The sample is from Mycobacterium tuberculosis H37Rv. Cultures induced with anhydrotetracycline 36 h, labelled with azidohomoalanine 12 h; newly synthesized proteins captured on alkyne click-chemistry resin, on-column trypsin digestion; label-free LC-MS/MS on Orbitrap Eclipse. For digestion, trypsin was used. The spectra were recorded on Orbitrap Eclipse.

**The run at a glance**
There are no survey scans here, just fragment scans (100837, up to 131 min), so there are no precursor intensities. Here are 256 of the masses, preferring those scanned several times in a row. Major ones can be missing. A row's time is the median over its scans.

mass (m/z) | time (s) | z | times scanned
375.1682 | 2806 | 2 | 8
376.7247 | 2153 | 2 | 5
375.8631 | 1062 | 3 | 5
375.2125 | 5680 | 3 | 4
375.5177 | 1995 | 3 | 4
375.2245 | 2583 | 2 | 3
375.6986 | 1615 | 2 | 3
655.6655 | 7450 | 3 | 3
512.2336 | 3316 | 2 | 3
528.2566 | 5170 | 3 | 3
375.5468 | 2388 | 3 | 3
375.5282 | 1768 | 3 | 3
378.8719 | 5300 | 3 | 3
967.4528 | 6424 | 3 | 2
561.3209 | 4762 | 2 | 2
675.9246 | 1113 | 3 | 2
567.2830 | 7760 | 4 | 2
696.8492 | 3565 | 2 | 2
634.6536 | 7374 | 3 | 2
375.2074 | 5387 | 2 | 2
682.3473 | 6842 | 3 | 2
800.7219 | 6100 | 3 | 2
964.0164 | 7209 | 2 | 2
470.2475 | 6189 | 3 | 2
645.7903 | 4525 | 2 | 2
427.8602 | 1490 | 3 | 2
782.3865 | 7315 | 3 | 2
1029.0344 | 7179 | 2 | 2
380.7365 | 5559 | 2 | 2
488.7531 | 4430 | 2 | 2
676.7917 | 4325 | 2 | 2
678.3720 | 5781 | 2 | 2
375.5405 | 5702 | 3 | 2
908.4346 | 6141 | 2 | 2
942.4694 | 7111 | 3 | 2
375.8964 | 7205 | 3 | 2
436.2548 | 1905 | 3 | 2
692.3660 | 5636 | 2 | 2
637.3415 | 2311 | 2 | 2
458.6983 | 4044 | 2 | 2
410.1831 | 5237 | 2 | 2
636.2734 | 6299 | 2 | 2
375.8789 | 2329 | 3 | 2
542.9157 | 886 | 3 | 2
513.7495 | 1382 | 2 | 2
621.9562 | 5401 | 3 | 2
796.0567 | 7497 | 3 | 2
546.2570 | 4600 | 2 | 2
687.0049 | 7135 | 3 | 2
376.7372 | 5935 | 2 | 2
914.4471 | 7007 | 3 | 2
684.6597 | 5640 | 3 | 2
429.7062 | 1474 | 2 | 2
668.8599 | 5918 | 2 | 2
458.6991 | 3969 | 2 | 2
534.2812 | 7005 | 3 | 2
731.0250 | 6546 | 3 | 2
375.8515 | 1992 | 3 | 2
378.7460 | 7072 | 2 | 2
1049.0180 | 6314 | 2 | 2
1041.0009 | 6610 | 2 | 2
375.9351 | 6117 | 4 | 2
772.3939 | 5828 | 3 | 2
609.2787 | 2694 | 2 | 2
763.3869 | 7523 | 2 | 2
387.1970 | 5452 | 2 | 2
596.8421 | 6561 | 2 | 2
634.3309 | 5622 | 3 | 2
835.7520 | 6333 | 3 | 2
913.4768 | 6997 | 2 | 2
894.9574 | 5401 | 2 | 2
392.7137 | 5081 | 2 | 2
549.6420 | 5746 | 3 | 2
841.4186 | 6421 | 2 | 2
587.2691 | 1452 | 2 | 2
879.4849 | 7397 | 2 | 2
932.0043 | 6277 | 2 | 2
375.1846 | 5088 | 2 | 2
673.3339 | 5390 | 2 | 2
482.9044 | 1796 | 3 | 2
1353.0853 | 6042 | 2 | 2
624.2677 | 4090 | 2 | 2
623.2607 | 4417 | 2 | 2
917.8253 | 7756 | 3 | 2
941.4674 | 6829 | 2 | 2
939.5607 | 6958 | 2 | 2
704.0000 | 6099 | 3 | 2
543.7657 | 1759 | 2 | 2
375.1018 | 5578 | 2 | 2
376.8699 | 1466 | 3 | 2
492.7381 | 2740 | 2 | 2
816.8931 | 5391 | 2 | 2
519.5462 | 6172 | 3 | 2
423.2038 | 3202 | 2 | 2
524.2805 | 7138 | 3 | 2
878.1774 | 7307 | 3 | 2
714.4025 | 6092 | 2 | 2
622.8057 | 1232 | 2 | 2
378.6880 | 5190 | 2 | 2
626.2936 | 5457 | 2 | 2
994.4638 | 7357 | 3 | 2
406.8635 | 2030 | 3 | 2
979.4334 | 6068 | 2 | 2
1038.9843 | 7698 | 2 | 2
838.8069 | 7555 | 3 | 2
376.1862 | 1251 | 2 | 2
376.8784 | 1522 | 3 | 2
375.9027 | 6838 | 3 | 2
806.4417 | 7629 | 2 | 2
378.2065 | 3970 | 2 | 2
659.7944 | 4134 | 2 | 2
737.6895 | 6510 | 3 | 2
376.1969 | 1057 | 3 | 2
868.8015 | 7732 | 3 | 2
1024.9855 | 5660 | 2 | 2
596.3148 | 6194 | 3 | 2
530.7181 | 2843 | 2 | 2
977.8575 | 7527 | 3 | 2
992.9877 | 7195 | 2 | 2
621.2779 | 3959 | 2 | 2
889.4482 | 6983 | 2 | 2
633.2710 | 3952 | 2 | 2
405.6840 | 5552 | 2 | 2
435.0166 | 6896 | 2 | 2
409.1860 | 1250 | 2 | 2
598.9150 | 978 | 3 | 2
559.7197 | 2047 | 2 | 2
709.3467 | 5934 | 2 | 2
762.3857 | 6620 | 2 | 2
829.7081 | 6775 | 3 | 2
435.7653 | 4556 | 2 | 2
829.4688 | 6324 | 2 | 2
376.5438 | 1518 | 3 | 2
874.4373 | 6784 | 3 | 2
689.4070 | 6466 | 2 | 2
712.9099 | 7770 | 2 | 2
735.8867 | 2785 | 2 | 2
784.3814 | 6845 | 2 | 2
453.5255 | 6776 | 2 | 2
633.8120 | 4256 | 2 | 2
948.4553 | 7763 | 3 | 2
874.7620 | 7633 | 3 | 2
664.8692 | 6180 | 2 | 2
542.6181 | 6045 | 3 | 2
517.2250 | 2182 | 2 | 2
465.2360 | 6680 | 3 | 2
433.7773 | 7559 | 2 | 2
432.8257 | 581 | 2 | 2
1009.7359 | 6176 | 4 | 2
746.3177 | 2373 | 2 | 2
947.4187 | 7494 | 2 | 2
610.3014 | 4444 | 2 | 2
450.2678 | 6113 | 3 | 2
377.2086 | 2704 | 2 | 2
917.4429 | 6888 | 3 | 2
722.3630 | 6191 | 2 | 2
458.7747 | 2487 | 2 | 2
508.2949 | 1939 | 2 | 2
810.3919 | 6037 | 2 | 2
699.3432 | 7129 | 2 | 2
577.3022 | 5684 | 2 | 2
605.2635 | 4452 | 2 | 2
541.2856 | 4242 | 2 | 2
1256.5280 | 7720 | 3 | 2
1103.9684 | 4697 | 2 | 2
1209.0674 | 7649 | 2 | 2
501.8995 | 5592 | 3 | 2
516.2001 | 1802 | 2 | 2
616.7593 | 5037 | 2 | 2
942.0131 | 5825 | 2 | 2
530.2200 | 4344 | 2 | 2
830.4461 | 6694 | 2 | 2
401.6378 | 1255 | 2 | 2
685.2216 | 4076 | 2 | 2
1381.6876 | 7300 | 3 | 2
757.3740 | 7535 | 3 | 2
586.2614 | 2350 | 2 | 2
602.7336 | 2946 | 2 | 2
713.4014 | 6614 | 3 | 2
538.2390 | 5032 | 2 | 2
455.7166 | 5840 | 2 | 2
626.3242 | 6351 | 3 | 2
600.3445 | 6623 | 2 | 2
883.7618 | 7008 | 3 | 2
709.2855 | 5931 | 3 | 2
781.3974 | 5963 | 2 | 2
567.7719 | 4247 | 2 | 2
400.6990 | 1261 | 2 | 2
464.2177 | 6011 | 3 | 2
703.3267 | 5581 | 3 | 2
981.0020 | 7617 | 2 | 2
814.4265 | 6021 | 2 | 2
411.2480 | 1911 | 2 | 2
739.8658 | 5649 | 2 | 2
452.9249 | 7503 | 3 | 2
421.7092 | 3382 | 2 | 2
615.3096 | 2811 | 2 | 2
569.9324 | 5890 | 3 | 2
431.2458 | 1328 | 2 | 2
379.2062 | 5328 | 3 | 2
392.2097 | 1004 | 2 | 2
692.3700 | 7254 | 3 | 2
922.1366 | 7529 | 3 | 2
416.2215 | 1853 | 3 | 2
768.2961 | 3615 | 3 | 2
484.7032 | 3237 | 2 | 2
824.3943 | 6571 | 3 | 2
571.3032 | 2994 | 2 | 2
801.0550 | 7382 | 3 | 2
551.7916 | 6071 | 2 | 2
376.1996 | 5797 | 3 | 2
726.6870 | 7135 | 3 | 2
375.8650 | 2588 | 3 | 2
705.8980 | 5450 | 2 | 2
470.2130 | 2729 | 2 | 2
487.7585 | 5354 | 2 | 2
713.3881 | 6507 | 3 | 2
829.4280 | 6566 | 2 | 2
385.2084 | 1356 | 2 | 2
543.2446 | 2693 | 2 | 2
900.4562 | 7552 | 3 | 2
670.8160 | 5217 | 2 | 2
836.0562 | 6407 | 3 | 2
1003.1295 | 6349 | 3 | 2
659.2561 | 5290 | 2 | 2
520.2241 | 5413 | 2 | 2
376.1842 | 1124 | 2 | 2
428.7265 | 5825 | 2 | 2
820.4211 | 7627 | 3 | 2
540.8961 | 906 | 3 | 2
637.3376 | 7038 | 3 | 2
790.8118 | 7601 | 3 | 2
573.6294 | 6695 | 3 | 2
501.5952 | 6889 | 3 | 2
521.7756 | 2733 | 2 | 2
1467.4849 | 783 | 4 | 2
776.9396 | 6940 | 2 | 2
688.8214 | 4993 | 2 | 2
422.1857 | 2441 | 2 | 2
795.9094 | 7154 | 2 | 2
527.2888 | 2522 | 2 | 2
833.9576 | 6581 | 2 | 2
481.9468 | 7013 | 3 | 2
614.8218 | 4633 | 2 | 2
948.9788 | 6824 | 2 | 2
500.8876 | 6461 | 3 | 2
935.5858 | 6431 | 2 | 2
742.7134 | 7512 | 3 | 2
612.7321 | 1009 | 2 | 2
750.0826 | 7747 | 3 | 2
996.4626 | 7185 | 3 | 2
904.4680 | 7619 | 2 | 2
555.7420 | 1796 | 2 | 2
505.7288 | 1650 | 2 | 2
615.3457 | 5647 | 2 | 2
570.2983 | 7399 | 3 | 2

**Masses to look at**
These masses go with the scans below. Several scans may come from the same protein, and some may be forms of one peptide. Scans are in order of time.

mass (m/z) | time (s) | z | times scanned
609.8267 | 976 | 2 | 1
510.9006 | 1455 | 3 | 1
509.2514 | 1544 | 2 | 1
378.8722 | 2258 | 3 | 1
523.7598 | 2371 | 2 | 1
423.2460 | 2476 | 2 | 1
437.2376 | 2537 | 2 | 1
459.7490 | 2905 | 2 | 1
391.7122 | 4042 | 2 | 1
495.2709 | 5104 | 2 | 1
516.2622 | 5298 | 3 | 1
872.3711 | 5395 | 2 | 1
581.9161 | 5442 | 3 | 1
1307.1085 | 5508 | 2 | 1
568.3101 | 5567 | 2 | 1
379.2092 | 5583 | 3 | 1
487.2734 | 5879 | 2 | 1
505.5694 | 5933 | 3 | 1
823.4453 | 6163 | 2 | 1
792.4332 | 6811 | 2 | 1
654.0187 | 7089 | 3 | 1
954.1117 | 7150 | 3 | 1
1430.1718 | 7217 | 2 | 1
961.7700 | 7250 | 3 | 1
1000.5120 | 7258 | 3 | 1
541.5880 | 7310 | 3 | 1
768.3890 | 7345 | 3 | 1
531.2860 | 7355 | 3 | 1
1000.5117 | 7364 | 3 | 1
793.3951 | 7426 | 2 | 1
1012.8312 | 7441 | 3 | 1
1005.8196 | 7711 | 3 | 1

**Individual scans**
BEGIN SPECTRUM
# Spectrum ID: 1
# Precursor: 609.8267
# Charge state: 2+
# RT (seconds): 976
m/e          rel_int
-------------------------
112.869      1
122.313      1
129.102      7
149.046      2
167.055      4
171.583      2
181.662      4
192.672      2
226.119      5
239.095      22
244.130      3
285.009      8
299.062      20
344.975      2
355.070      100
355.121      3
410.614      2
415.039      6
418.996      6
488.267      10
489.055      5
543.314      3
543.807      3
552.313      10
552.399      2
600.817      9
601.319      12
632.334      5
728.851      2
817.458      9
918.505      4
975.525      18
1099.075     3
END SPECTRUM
Peak assignments:
632.33  y5+
817.46  y7+ +GK
918.51  y8+ +T
975.53  y9+ +G
488.27  y9++
552.31  y10++ +K
244.13  b2+ +DK
543.31  y10-H2O++
543.81  y10-NH3++
226.12  b2-H2O+
600.82  precursor-H2O++
601.32  precursor-NH3++
Possible sequences:
1. DKGTGKENTIR: near certain, 99%

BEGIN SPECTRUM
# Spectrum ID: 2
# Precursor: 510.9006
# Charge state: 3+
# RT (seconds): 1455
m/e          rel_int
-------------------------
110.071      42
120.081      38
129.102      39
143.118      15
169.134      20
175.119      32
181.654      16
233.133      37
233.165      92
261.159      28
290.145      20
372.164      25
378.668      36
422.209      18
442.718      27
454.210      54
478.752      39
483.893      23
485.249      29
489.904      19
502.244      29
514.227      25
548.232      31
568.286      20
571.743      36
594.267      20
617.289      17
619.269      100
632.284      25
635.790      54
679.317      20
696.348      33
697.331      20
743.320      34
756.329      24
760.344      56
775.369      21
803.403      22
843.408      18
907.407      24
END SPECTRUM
Peak assignments:
175.12  y1+ +R
290.15  y2+ +D
548.23  y4+ +EE
619.27  y5+ +A
756.33  y6+ +H
378.67  y6++
514.23  y9++ +AEA
571.74  y10++ +D
635.79  y11++ +K
775.37  b7+
233.13  a2+
110.07  immonium H
Possible sequences:
1. M(+15.99)IKDAEAHAEEDR: near certain, 99%
Another precursor seems to contribute: LFQM(+15.99)HSNK (2+), giving b2+ 261.16, y4+ 485.25, y5+ 632.28, b6+ 760.34, y7+ 907.41

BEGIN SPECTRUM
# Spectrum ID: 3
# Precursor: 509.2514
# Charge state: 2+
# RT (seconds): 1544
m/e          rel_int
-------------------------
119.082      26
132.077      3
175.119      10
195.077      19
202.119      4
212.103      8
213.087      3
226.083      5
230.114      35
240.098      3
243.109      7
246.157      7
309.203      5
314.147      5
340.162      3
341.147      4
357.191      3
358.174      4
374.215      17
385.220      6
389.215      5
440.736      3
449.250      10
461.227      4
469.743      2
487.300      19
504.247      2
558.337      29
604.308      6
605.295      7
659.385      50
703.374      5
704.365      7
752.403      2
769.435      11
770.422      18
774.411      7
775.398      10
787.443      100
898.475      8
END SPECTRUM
Peak assignments:
175.12  y1+ +R
389.22  y3+ +VD
504.25  y4+ +N(+0.98)
605.30  y5+ +T
704.37  y6+ +V
775.40  y7+ +A
243.11  b2+ +NQ
314.15  b3+ +A
226.08  b2-NH3+
Possible sequences:
1. NQAVTN(+0.98)VDR: very likely, 90%

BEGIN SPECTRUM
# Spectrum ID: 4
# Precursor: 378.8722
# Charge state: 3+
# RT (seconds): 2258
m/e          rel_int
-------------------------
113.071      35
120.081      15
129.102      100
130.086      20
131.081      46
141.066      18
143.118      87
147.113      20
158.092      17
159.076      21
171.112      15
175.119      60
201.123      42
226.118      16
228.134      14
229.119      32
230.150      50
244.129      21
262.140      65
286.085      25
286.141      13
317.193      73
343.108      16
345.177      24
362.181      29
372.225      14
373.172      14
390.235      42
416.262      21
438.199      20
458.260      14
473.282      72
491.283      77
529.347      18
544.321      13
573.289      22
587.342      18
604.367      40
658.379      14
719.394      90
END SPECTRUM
Peak assignments:
147.11  y1+ +K
262.14  y2+ +D
390.24  y3+ +K
491.28  y4+ +T
604.37  y5+ +L
719.39  y6+ +D
159.08  b2+ +GT
129.10  y1-H2O+
130.09  y1-NH3+
244.13  y2-H2O+
372.23  y3-H2O+
587.34  y5-NH3+
141.07  b2-H2O+
131.08  a2+
286.14  int. GID
345.18  int. TKD
373.17  int. SGID
458.26  int. DLTK
Possible sequences:
1. GTSGIDLTKDK: near certain, 99%

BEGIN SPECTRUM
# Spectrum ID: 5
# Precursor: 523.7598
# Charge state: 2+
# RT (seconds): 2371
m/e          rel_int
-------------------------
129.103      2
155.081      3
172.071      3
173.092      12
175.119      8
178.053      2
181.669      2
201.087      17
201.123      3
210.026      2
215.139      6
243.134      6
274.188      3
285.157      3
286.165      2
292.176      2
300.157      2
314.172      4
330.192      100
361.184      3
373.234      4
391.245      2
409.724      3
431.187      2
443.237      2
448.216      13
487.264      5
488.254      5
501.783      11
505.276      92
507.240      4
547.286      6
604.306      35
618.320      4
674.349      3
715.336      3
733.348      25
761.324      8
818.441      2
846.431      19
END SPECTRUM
Peak assignments:
175.12  y1+ +R
361.18  y3+ +AD
448.22  y4+ +S
547.29  y5+ +V
604.31  y6+ +G
733.35  y7+ +E
846.43  y8+ +L
201.09  b2+ +AE
314.17  b3+ +L
431.19  y4-NH3+
715.34  y7-H2O+
173.09  a2+
300.16  int. LEG
Possible sequences:
1. AELEGVSADR: near certain, 99%

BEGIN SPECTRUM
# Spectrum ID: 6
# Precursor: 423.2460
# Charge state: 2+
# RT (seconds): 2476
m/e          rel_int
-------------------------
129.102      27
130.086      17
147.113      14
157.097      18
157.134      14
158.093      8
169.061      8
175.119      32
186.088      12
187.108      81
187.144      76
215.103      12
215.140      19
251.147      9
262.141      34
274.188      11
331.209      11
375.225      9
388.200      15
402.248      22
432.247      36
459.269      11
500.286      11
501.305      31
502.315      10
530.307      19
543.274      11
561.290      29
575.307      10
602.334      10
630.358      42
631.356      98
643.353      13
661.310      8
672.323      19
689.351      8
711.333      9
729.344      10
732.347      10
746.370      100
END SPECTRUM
Peak assignments:
175.12  y1+ +R
459.27  y4+ +NGL
530.31  y5+ +A
631.36  y6+ +T
215.14  b2+ +TL
158.09  y1-NH3+
187.14  a2+
Possible sequences:
1. TLTANGLR: very likely, 95%

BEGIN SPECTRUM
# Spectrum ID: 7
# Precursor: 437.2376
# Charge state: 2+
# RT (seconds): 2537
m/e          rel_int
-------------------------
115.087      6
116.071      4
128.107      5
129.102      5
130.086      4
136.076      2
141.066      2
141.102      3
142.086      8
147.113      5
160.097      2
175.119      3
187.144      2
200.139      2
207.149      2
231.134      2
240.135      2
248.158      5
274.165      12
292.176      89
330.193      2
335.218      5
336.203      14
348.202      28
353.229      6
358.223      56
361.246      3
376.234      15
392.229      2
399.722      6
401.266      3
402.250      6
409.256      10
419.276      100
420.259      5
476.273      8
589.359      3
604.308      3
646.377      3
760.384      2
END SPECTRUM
Peak assignments:
147.11  y1+ +K
248.16  y2+ +T
361.25  y3+ +L
476.27  y4+ +D
589.36  y5+ +I
646.38  y6+ +G
141.07  b2+ +GT(-18.01)
129.10  y1-H2O+
130.09  y1-NH3+
231.13  y2-NH3+
399.72  y8-H2O++
Possible sequences:
1. GT(-18.01)SGIDLTK: long shot, 35%
2. GTS(-18.01)GIDLTK: long shot, 5%
Too few site-determining ions to place the modification firmly.

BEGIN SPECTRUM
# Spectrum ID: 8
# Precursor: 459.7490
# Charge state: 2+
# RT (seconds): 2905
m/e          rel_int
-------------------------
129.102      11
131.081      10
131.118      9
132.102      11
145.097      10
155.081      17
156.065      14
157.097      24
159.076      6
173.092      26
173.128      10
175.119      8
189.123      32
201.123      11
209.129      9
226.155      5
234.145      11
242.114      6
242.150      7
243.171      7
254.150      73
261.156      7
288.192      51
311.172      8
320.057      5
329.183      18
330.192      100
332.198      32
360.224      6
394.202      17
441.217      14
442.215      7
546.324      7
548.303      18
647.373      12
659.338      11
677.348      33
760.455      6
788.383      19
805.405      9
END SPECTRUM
Peak assignments:
234.15  y2+ +SK
548.30  y6+
677.35  y7+ +E
805.41  y8+ +Q
242.15  b2+ +IQ
129.10  y1-H2O+
659.34  y7-H2O+
788.38  y8-NH3+
394.20  y8-H2O++
Possible sequences:
1. IQEGSGLSK: near certain, 99%

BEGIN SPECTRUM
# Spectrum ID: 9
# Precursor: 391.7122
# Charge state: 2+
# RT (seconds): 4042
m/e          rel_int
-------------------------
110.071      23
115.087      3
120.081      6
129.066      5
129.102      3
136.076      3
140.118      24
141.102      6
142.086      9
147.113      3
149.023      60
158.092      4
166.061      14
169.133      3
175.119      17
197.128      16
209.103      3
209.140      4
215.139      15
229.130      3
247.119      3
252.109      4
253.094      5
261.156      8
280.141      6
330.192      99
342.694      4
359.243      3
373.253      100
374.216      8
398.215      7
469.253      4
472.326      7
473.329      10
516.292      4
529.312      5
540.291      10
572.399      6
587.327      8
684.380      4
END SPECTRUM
Peak assignments:
147.11  y1+ +K
261.16  y2+ +N
398.22  y3+ +H
469.25  y4+ +A
540.29  y5+ +A
129.10  y1-H2O+
215.14  a2+
110.07  immonium H
Possible sequences:
1. EIAAHNK: very likely, 90%

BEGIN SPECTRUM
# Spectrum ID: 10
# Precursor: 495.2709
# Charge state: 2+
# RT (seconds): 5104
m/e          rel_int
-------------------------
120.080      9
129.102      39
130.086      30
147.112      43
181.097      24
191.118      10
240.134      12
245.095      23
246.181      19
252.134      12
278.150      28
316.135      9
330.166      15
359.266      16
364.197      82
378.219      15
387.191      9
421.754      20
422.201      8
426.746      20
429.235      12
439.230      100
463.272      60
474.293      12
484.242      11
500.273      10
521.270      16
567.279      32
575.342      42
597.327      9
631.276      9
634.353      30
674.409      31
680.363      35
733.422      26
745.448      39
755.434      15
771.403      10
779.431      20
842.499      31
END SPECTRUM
Peak assignments:
147.11  y1+ +K
246.18  y2+ +V
359.27  y3+ +L
474.29  y4+ +D
575.34  y5+ +T
674.41  y6+ +V
745.45  y7+ +A
842.50  y8+ +P
421.75  y8++
245.10  b2+ +M(+15.99)P
316.14  b3+ +A
631.28  b6+ +VTD
129.10  y1-H2O+
130.09  y1-NH3+
181.10  b2-CH4SO+
252.13  b3-CH4SO+
567.28  b6-CH4SO+
680.36  b7-CH4SO+
779.43  b8-CH4SO+
463.27  precursor-CH4SO++
330.17  int. TDL
387.19  int. AVTD
429.24  int. VTDL
484.24  int. PAVTD
597.33  int. PAVTDL
Possible sequences:
1. M(+15.99)PAVTDLVK: near certain, 99%

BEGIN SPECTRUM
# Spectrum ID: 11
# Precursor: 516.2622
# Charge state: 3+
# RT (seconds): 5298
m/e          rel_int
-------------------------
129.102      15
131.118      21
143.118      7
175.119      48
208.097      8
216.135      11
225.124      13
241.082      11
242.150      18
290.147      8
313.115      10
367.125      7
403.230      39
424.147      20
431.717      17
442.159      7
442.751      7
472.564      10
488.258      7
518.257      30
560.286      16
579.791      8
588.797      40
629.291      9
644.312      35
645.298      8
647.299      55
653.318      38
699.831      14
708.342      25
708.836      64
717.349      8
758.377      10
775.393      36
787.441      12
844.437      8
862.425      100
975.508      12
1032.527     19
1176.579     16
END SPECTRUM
Compared with scan 8, the neutral mass is about 628.28 Da heavier. The peaks in common include that scan's b2+. Moved by the same mass: that scan's y2+ to 862.43 (y7+ here), y6+ to 1176.58 (y11+ here).
Peak assignments:
175.12  y1+ +R
290.15  y2+ +D
403.23  y3+ +I
518.26  y4+ +D
647.30  y5+ +E
775.39  y6+ +K
862.43  y7+ +S
431.72  y7++
975.51  y8+ +L
488.26  y8++
1032.53  y9+ +G
560.29  y10++ +S
1176.58  y11+ +G
588.80  y11++
653.32  y12++ +E
717.35  y13++ +Q
242.15  b2+ +IQ
629.29  y5-H2O+
579.79  y11-H2O++
644.31  y12-H2O++
708.34  y13-H2O++
708.84  y13-NH3++
225.12  b2-NH3+
216.14  int. SK
Possible sequences:
1. IQEGSGLSKEDIDR: near certain, 99%

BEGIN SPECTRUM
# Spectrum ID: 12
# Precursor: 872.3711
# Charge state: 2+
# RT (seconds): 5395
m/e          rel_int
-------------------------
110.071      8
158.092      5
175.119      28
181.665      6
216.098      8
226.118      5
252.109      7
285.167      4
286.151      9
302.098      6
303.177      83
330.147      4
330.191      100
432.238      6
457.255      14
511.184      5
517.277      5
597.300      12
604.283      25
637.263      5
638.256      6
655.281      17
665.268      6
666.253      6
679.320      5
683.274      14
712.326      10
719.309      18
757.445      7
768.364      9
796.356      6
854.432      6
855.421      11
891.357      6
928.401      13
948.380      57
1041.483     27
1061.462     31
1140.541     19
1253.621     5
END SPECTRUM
Peak assignments:
175.12  y1+ +R
303.18  y2+ +Q
604.28  y4+ +WD
719.31  y5+ +D
891.36  y7+ +GD
948.38  y8+ +G
1061.46  y9+ +L
683.27  b7+
796.36  b8+ +L
158.09  y1-NH3+
285.17  y2-H2O+
286.15  y2-NH3+
665.27  b7-H2O+
655.28  a7+
768.36  a8+
252.11  int. NH
110.07  immonium H
Possible sequences:
1. ATSGDNHLGGDDWDQR: very likely, 90%

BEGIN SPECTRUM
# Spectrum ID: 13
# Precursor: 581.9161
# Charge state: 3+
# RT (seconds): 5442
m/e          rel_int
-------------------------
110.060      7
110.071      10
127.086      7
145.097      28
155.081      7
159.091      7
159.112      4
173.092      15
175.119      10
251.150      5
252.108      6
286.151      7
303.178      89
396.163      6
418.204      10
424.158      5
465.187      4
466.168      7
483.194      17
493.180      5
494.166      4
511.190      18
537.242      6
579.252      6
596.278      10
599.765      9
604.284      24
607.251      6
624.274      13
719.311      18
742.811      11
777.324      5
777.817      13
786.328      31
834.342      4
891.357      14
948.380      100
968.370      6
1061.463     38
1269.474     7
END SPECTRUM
The same neutral mass as scan 12, in a different charge state. The peaks in common include scan 12's y1+, y2+, y4+, y5+, y7+, y8+ and y9+.
Peak assignments:
175.12  y1+ +R
303.18  y2+ +Q
418.20  y3+ +D
604.28  y4+ +W
719.31  y5+ +D
834.34  y6+ +D
891.36  y7+ +G
948.38  y8+ +G
1061.46  y9+ +L
599.77  y10++ +H
742.81  y13++ +GDN
786.33  y14++ +S
173.09  b2+ +AT
286.15  y2-NH3+
777.32  y14-H2O++
777.82  y14-NH3++
155.08  b2-H2O+
145.10  a2+
251.15  int. HL
252.11  int. NH
424.16  int. GDNH
110.07  immonium H
159.09  immonium W
Possible sequences:
1. ATSGDNHLGGDDWDQR: near certain, 99%

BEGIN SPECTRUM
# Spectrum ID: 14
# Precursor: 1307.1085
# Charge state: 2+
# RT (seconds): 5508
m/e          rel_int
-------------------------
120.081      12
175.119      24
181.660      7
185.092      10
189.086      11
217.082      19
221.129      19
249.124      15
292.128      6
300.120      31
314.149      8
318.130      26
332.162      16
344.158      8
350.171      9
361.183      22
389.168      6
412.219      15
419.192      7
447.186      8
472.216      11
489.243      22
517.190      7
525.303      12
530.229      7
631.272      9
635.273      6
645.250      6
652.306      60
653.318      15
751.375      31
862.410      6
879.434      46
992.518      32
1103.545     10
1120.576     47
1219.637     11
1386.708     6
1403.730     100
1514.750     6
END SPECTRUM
Peak assignments:
175.12  y1+ +R
361.18  y3+ +GE
489.24  y4+ +Q
652.31  y5+ +Y
751.38  y6+ +V
879.43  y7+ +Q
992.52  y8+ +I
1120.58  y9+ +Q
1219.64  y10+ +V
1403.73  y12+ +PS
217.08  b2+ +SE
318.13  b3+ +T
344.16  y3-NH3+
472.22  y4-NH3+
635.27  y5-NH3+
862.41  y7-NH3+
1103.55  y9-NH3+
1386.71  y12-NH3+
1514.75  y13-NH3+
300.12  b3-H2O+
447.19  b4-H2O+
189.09  a2+
185.09  int. PS
221.13  int. TF-CO
249.12  int. TF
292.13  int. YQ
332.16  int. TFT-H2O
350.17  int. TFT
389.17  int. TTAD
412.22  int. QPSV
525.30  int. PSVQI
120.08  immonium F
Possible sequences:
1. SETFTTADDNQPSVQIQVYQGER: near certain, 99%

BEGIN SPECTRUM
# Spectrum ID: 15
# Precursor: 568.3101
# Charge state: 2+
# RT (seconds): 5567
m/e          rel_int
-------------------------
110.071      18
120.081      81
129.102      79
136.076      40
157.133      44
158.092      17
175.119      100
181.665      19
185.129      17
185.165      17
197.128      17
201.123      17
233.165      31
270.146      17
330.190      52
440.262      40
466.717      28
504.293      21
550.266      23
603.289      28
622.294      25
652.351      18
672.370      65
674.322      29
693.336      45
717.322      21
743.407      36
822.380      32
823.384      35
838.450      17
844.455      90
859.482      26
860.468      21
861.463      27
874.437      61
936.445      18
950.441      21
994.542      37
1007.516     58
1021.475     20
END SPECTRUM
Peak assignments:
175.12  y1+ +R
672.37  y6+
743.41  y7+ +A
844.46  y8+ +T
1007.52  y9+ +Y
158.09  y1-NH3+
270.15  int. TAP
136.08  immonium Y
Possible sequences:
1. KYTAPEISAR: near certain, 99%

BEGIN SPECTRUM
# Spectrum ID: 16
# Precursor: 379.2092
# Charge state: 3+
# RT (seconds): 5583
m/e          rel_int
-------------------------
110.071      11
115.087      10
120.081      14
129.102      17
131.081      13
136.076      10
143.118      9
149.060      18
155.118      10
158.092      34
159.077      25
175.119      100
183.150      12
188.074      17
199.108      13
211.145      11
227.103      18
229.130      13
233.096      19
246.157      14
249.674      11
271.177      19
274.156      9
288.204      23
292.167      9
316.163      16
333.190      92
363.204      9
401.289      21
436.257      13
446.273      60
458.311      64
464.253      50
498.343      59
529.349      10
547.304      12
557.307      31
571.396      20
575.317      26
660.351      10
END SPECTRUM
Peak assignments:
175.12  y1+ +R
246.16  y2+ +A
333.19  y3+ +S
446.27  y4+ +I
575.32  y5+ +E
292.17  b2+ +KY
464.25  b4+ +TA
158.09  y1-NH3+
229.13  y2-NH3+
316.16  y3-NH3+
557.31  y5-H2O+
363.20  y7-H2O++
274.16  b2-H2O+
436.26  a4+
131.08  int. SA-CO
159.08  int. SA
199.11  int. PE-CO
227.10  int. PE
136.08  immonium Y
Possible sequences:
1. KYTAPEISAR: near certain, 99%

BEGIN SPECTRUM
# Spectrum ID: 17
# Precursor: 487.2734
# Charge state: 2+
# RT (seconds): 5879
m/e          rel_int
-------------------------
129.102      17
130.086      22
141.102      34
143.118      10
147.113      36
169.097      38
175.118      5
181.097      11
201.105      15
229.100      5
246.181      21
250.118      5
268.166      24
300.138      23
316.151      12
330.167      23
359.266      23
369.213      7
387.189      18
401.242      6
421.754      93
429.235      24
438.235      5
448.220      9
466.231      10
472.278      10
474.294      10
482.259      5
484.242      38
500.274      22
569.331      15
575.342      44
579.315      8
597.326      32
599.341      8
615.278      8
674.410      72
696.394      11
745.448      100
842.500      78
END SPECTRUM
Compared with scan 10, this peptide measures about 16.00 Da lighter. Shared peaks include that scan's y2+, y3+, y4+, y5+, y6+, y7+, y8+ and y8++. Shifted by that mass: scan 10's b2+ to 229.10, b3+ to 300.14, b6+ to 615.28.
Peak assignments:
147.11  y1+ +K
246.18  y2+ +V
359.27  y3+ +L
474.29  y4+ +D
575.34  y5+ +T
674.41  y6+ +V
745.45  y7+ +A
842.50  y8+ +P
421.75  y8++
229.10  b2+ +MP
300.14  b3+ +A
615.28  b6+ +VTD
129.10  y1-H2O+
130.09  y1-NH3+
201.11  a2+
141.10  int. PA-CO
169.10  int. PA
268.17  int. PAV
316.15  int. VTD
330.17  int. TDL
369.21  int. PAVT
387.19  int. AVTD
429.24  int. VTDL
484.24  int. PAVTD
597.33  int. PAVTDL
Possible sequences:
1. MPAVTDLVK: near certain, 99%

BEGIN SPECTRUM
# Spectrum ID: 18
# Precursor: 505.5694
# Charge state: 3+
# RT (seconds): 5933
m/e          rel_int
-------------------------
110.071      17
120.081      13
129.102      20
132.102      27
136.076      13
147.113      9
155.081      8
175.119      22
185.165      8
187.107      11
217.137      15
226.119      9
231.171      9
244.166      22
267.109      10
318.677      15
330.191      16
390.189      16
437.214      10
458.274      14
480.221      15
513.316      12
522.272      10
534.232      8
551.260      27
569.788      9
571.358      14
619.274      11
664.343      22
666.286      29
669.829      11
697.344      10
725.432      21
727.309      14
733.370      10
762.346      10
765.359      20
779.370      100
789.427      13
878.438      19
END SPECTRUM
Peak assignments:
175.12  y1+ +R
619.27  y5+
217.14  a2+
110.07  immonium H
Possible sequences:
1. MIKDAEAHAEEDR: toss-up, 60%

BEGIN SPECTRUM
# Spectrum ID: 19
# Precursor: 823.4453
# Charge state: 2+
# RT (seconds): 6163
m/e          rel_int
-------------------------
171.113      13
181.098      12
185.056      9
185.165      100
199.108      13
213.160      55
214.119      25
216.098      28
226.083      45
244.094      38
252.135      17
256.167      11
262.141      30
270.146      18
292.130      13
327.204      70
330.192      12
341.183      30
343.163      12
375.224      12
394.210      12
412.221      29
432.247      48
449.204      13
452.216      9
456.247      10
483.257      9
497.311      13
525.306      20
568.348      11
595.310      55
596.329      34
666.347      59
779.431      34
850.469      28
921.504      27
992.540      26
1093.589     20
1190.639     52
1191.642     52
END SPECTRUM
Peak assignments:
262.14  y2+ +DK
375.22  y3+ +L
432.25  y4+ +G
595.31  y5+ +Y
666.35  y6+ +A
779.43  y7+ +L
850.47  y8+ +A
921.50  y9+ +A
992.54  y10+ +A
1093.59  y11+ +T
1190.64  y12+ +P
213.16  b2+ +IV
327.20  b3+ +N
456.25  b4+ +E
185.17  a2+
171.11  int. GL
181.10  int. PT-H2O
199.11  int. PT
214.12  int. VN
216.10  int. NE-CO
226.08  int. NE-H2O
244.09  int. NE
252.14  int. PTA-H2O
256.17  int. AAL
270.15  int. PTA
292.13  int. AYG
341.18  int. PTAA
343.16  int. VNE
412.22  int. PTAAA
449.20  int. YGLD
525.31  int. PTAAAL
1191.64  y12+ isotope
Possible sequences:
1. IVNEPTAAALAYGLDK: near certain, 99%

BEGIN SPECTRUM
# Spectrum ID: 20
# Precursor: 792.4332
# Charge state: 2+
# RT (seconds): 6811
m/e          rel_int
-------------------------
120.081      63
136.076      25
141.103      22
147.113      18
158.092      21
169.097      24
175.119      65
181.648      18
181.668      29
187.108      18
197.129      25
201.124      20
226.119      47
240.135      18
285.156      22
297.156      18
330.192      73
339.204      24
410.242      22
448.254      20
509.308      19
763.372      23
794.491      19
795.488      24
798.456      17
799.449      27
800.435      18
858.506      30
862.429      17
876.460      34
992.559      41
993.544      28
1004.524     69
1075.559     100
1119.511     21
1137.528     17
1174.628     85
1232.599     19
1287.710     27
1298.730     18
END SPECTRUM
Peak assignments:
175.12  y1+ +R
763.37  y7+
876.46  y8+ +L
1004.52  y10+ +GA
1075.56  y11+ +A
1174.63  y12+ +V
1287.71  y13+ +I
169.10  b2+ +AP
297.16  b3+ +Q
410.24  b4+ +I
509.31  b5+ +V
158.09  y1-NH3+
141.10  a2+
226.12  int. PQ
339.20  int. PQI
Possible sequences:
1. APQIVAGALVAEASMR: near certain, 99%

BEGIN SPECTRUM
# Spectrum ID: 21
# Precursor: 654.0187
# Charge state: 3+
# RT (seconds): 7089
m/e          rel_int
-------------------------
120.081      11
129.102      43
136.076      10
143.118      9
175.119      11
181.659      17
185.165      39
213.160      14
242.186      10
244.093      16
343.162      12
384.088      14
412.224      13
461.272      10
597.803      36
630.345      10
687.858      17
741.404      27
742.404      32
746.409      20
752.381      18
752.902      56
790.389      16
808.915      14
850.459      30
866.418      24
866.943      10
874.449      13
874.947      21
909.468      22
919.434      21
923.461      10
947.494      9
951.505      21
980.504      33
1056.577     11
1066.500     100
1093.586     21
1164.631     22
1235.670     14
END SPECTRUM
Relative to scan 19, this peptide measures about 314.16 Da heavier. Shared peaks include that scan's b2+. Shifted by that mass: scan 19's y4+ to 746.41 (y7+ here), y5+ to 909.47 (y8+ here), y6+ to 980.50 (y9+ here), y7+ to 1093.59 (y10+ here), y8+ to 1164.63 (y11+ here).
Peak assignments:
461.27  y4+
746.41  y7+ +GLD
909.47  y8+ +Y
980.50  y9+ +A
1093.59  y10+ +L
1164.63  y11+ +A
1235.67  y12+ +A
752.90  y15++ +PTA
874.45  y17++ +NE
213.16  b2+ +IV
129.10  y1-H2O+
808.92  y16-NH3++
185.17  a2+
343.16  int. VNE
136.08  immonium Y
874.95  y17++ isotope
Possible sequences:
1. IVNEPTAAALAYGLDKGEK: near certain, 99%

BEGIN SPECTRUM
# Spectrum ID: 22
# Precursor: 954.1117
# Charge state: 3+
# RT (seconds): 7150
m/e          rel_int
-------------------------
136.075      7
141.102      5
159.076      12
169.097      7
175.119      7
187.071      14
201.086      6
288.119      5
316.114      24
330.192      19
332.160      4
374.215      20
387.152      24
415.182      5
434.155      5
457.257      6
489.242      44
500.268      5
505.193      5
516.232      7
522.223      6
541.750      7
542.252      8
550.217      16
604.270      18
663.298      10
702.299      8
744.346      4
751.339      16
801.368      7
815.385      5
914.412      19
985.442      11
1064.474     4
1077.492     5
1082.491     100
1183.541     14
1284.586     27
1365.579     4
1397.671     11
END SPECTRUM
Peak assignments:
175.12  y1+ +R
374.22  y3+ +AQ
489.24  y4+ +D
604.27  y5+ +N(+0.98)
751.34  y6+ +F
985.44  y8+ +AY
1082.49  y9+ +P
541.75  y9++
1183.54  y10+ +T
1284.59  y11+ +T
1397.67  y12+ +I
187.07  b2+ +DA
316.11  b3+ +E
387.15  b4+ +A
550.22  b5+ +Y
663.30  b6+ +L
1064.47  y9-H2O+
159.08  a2+
288.12  a3+
522.22  a5+
141.10  int. PA-CO
169.10  int. PA
201.09  int. AE
332.16  int. PAY
415.18  int. LGED
136.08  immonium Y
542.25  y9++ isotope
Possible sequences:
1. DAEAYLGEDITDAVITTPAYFN(+0.98)DAQR: near certain, 99%

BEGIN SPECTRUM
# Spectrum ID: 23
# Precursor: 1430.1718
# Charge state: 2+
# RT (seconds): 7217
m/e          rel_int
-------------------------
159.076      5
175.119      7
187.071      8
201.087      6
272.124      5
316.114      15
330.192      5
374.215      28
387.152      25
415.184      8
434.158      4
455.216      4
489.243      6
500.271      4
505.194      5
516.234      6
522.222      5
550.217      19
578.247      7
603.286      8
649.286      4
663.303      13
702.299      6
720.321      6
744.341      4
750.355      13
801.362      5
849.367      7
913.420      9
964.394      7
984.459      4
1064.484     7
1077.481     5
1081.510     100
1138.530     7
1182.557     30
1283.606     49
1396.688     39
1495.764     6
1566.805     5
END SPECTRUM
Compared with scan 22, the neutral mass is about 0.98 Da lighter. Shared peaks include scan 22's b2+, b3+, b4+, b5+, b6+, y1+, y3+ and y4+. Shifted by that mass: scan 22's y5+ to 603.29, y6+ to 750.36, y8+ to 984.46, y9+ to 1081.51, y10+ to 1182.56.
Peak assignments:
175.12  y1+ +R
374.22  y3+ +AQ
489.24  y4+ +D
603.29  y5+ +N
750.36  y6+ +F
913.42  y7+ +Y
984.46  y8+ +A
1081.51  y9+ +P
1182.56  y10+ +T
1283.61  y11+ +T
1396.69  y12+ +I
1495.76  y13+ +V
1566.81  y14+ +A
187.07  b2+ +DA
316.11  b3+ +E
387.15  b4+ +A
550.22  b5+ +Y
663.30  b6+ +L
720.32  b7+ +G
849.37  b8+ +E
964.39  b9+ +D
1077.48  b10+ +I
1064.48  y9-NH3+
159.08  a2+
522.22  a5+
201.09  int. AE
272.12  int. AEA
415.18  int. LGED
Possible sequences:
1. DAEAYLGEDITDAVITTPAYFNDAQR: near certain, 99%

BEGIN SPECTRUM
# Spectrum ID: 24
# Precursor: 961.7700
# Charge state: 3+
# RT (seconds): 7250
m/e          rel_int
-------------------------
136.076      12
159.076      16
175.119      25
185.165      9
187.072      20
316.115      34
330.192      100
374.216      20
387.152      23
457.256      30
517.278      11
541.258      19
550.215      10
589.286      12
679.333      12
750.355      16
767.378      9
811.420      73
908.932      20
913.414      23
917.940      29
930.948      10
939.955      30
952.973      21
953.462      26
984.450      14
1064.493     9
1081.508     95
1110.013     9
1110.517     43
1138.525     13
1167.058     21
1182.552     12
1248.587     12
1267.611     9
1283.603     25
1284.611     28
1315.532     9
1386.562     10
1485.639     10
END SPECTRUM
Peak assignments:
175.12  y1+ +R
374.22  y3+ +AQ
750.36  y6+ +FND
913.41  y7+ +Y
984.45  y8+ +A
1081.51  y9+ +P
541.26  y9++
1182.55  y10+ +T
1283.60  y11+ +T
187.07  b2+ +DA
316.12  b3+ +E
387.15  b4+ +A
550.22  b5+ +Y
159.08  a2+
136.08  immonium Y
1284.61  y11+ isotope
Possible sequences:
1. DAEAYLGEDITDAVITTPAYFNDAQR with an aluminium ion in place of three protons (+23.958 Da); the site is not settled: toss-up, 40%

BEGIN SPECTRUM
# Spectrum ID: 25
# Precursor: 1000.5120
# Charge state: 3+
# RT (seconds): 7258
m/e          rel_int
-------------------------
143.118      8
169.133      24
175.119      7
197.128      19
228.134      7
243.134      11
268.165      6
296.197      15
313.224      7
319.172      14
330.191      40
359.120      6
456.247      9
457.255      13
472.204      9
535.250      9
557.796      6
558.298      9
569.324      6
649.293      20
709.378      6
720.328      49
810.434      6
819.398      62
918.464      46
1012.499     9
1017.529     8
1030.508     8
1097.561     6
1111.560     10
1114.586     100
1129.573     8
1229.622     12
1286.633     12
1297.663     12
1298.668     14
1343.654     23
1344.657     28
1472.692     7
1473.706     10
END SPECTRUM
Peak assignments:
175.12  y1+ +R
319.17  y3+ +GS
535.25  y5+ +SE
649.29  y6+ +N
720.33  y7+ +A
819.40  y8+ +V
918.46  y9+ +V
1017.53  y10+ +V
1114.59  y11+ +P
557.80  y11++
1229.62  y12+ +D
1286.63  y13+ +G
1343.65  y14+ +G
1472.69  y15+ +E
228.13  b3+ +AVG
456.25  b5+ +ID
569.32  b6+ +L
1030.51  b11+
1129.57  b12+ +V
1097.56  y11-NH3+
810.43  b9-H2O+
1012.50  b11-H2O+
1111.56  b12-H2O+
1297.66  b14-H2O+
143.12  a2+
169.13  int. PV-CO
197.13  int. PV
243.13  int. LE
296.20  int. PVV
359.12  int. EGGD
1298.67  b14-H2O+ isotope
1344.66  y14+ isotope
1473.71  y15+ isotope
Possible sequences:
1. AVGIDLGTTN(+0.98)SVVSVLEGGDPVVVANSEGSR: very likely, 95%

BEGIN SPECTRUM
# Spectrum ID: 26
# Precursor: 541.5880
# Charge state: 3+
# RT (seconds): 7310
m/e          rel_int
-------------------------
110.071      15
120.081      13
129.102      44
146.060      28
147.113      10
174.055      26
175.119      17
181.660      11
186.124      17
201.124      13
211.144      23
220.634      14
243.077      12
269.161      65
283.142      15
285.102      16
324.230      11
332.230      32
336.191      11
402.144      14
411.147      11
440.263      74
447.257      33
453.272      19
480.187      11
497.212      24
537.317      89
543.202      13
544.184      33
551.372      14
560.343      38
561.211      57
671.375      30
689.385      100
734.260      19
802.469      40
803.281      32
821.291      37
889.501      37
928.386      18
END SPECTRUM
Peak assignments:
147.11  y1+ +K
332.23  y3+ +GK
447.26  y4+ +D
560.34  y5+ +I
689.39  y6+ +E
802.47  y7+ +I
889.50  y8+ +S
285.10  b2+ +HM(+15.99)
544.18  b5+ +GSD
734.26  b6+ +W(+3.99)
821.29  b7+ +S
411.15  b7++
129.10  y1-H2O+
671.38  y6-H2O+
336.19  y6-H2O++
480.19  b5-CH4SO+
803.28  b7-H2O+
402.14  b7-H2O++
186.12  int. GK
201.12  int. SI
110.07  immonium H
Possible sequences:
1. HM(+15.99)GSDW(+3.99)SIEIDGKK: very likely, 90%

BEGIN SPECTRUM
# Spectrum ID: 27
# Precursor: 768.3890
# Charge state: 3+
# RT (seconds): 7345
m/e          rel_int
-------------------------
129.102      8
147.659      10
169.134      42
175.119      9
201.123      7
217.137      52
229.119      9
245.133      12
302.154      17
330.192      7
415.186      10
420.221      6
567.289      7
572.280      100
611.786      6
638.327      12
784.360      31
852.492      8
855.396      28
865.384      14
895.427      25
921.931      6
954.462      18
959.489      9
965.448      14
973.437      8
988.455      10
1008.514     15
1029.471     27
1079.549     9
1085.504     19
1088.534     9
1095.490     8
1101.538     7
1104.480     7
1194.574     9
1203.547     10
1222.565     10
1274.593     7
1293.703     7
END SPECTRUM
Peak assignments:
175.12  y1+ +R
959.49  y9+
1088.53  y10+ +E
988.46  b10+
1101.54  b11+ +L
Possible sequences:
1. KLDSEADGTALIESSSVHTSVR at M+1: toss-up, 60%

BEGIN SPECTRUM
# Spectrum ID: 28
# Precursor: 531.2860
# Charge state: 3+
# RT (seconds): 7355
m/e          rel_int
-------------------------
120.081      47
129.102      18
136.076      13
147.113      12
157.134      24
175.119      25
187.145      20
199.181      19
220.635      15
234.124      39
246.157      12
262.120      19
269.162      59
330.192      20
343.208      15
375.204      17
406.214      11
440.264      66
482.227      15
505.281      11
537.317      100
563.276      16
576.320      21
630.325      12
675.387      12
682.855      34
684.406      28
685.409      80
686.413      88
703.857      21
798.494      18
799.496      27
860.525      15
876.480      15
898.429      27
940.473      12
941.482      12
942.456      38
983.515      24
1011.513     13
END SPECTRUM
Peak assignments:
175.12  y1+ +R
343.21  y3+ +AP
440.26  y4+ +P
220.64  y4++
537.32  y5+ +P
269.16  y5++
942.46  b9+
199.18  a2+
120.08  immonium F
Possible sequences:
1. LLGSFELTGIPPAPR plus an aluminium ion in place of three protons (+23.958 Da), site not determined: toss-up, 40%

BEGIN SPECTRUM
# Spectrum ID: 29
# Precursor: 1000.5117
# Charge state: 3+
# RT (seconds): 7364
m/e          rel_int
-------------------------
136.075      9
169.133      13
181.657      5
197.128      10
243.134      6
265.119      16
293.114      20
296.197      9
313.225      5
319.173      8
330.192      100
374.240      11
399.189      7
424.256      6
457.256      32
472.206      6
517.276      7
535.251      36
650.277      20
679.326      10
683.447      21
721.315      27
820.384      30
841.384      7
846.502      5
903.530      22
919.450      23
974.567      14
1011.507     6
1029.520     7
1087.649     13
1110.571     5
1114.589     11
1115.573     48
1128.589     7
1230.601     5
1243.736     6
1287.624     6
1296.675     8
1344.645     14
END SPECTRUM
Peak assignments:
319.17  y3+ +GSR
535.25  y5+ +SE
650.28  y6+ +N(+0.98)
721.32  y7+ +A
820.38  y8+ +V
919.45  y9+ +V
1115.57  y11+ +PV
1230.60  y12+ +D
1287.62  y13+ +G
1344.65  y14+ +G
1029.52  b11+
1128.59  b12+ +V
1011.51  b11-H2O+
1296.68  b14-H2O+
169.13  int. PV-CO
197.13  int. PV
243.13  int. LE
296.20  int. PVV
Possible sequences:
1. AVGIDLGTTNSVVSVLEGGDPVVVAN(+0.98)SEGSR: very likely, 90%

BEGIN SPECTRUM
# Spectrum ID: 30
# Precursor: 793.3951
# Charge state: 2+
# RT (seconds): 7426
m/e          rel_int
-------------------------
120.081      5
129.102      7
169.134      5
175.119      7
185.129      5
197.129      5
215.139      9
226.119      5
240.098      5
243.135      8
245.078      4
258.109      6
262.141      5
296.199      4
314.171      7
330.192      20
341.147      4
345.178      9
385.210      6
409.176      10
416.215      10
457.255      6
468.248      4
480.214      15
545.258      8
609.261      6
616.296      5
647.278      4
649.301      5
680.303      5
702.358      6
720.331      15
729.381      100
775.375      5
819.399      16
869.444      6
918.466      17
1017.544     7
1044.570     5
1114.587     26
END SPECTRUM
Relative to scan 25, this peptide measures about 1413.74 Da lighter. Shared peaks include scan 25's y1+, y7+, y8+, y9+, y10+ and y11+.
Peak assignments:
175.12  y1+ +R
720.33  y7+
819.40  y8+ +V
918.47  y9+ +V
1017.54  y10+ +V
1114.59  y11+ +P
243.14  b2+ +LE
215.14  a2+
296.20  int. PVV
Possible sequences:
1. LEGGDPVVVANSEGSR: near certain, 99%

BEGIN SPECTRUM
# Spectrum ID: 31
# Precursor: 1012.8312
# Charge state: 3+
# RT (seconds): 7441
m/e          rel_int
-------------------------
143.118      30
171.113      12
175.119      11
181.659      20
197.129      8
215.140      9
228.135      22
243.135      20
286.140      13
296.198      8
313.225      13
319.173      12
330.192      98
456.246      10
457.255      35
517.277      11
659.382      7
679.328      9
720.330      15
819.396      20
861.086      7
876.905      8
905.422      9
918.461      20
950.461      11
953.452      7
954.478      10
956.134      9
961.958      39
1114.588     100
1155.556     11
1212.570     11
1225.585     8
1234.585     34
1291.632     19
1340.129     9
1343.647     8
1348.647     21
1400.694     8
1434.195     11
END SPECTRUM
Peak assignments:
175.12  y1+ +R
319.17  y3+ +GS
720.33  y7+
819.40  y8+ +V
918.46  y9+ +V
1114.59  y11+ +PV
1343.65  y14+ +GGD
905.42  y18++
1155.56  y23++
1234.59  y25++ +GT
1348.65  y27++ +DL
956.13  y29+++ +GI
171.11  b2+ +AV
228.14  b3+ +G
456.25  b5+ +ID
1225.59  y25-H2O++
1340.13  y27-NH3++
143.12  a2+
197.13  int. PV
286.14  int. GID
296.20  int. PVV
Possible sequences:
1. AVGIDLGTTNSVVSVLEGGDPVVVANSEGSR and a calcium ion in place of two protons (+37.947 Da), position not fixed by the fragments: toss-up, 40%

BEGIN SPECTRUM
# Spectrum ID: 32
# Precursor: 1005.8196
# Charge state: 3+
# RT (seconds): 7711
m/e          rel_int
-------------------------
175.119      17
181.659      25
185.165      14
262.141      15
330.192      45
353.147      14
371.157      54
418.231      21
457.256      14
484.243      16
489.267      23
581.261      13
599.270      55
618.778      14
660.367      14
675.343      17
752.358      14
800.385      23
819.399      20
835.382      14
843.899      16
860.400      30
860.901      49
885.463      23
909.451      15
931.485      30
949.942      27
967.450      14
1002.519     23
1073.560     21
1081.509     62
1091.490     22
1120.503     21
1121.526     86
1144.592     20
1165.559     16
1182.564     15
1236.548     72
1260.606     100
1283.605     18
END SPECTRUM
Against scan 23, the neutral mass is about 156.11 Da heavier. Recurring here: scan 23's y1+, y9+, y10+ and y11+. Moved by the same mass: that scan's b6+ to 819.40 (b7+ here), b9+ to 1120.50 (b10+ here).
Peak assignments:
175.12  y1+ +R
1081.51  y9+
1182.56  y10+ +T
1283.61  y11+ +T
819.40  b7+
1120.50  b10+ +GED
Possible sequences:
1. RDAEAYLGEDITDAVITTPAYFNDAQR: toss-up, 60%

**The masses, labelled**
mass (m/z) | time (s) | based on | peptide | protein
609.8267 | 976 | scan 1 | DKGTGKENTIR | dnaK
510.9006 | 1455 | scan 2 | M(+15.99)IKDAEAHAEEDR | dnaK
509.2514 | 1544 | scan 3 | NQAVTN(+0.98)VDR | dnaK
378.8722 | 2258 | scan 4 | GTSGIDLTKDK | dnaK
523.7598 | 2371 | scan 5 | AELEGVSADR | ppx1
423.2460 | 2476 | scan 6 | TLTANGLR | ppx1
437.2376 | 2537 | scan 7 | GT(-18.01)SGIDLTK (only a guess) | dnaK, if the peptide is right
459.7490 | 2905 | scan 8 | IQEGSGLSK | dnaK
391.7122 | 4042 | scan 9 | EIAAHNK | dnaK
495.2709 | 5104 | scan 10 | M(+15.99)PAVTDLVK | dnaK
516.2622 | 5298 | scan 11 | IQEGSGLSKEDIDR | dnaK
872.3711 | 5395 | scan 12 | ATSGDNHLGGDDWDQR | dnaK
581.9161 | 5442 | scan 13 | ATSGDNHLGGDDWDQR | dnaK
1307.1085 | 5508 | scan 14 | SETFTTADDNQPSVQIQVYQGER | dnaK
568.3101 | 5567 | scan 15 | KYTAPEISAR | dnaK
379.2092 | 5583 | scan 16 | KYTAPEISAR | dnaK
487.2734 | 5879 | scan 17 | MPAVTDLVK | dnaK
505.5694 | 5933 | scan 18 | MIKDAEAHAEEDR (uncertain) | dnaK, if the peptide is right
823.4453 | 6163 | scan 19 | IVNEPTAAALAYGLDK | dnaK
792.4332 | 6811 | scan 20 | APQIVAGALVAEASMR | ppx1
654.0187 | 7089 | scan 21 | IVNEPTAAALAYGLDKGEK | dnaK
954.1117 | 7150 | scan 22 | DAEAYLGEDITDAVITTPAYFN(+0.98)DAQR | dnaK
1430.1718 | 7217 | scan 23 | DAEAYLGEDITDAVITTPAYFNDAQR | dnaK
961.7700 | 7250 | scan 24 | DAEAYLGEDITDAVITTPAYFNDAQR + an aluminium ion in place of three protons (+23.958 Da) (site open) (only a guess) | dnaK, if the peptide is right
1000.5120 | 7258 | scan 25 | AVGIDLGTTN(+0.98)SVVSVLEGGDPVVVANSEGSR | dnaK
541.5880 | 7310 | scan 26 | HM(+15.99)GSDW(+3.99)SIEIDGKK | dnaK
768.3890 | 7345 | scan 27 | KLDSEADGTALIESSSVHTSVR at M+1 (uncertain) | ppx1, if the peptide is right
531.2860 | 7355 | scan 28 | LLGSFELTGIPPAPR + an aluminium ion in place of three protons (+23.958 Da) (site open) (only a guess) | dnaK, if the peptide is right
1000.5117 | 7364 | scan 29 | AVGIDLGTTNSVVSVLEGGDPVVVAN(+0.98)SEGSR | dnaK
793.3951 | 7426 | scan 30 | LEGGDPVVVANSEGSR | dnaK
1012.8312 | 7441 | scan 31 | AVGIDLGTTNSVVSVLEGGDPVVVANSEGSR and a calcium ion in place of two protons (+37.947 Da), position not fixed by the fragments (only a guess) | dnaK, if the peptide is right
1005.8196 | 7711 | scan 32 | RDAEAYLGEDITDAVITTPAYFNDAQR (uncertain) | dnaK, if the peptide is right

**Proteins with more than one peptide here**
- Scans 1, 2, 3, 4, 8, 9, 10, 11, 12, 13, 14, 15, 16, 17, 19, 21, 22, 23, 25, 26, 29 and 30: 17 peptides of Chaperone protein DnaK (dnaK, P9WMJ9). These scans cover residues 4-34, 56-64, 72-94, 102-127, 144-162, 192-207, 218-228, 319-327, 397-426 and 464-501 of its 625 residues. Scans 7, 18, 24, 28, 31 and 32 may belong here too.
- Scans 5, 6 and 20: 3 peptides of Exopolyphosphatase 1 (ppx1, P9WHV5). These scans cover residues 234-241 and 256-281 of its 344 residues. Scan 27 may belong here too.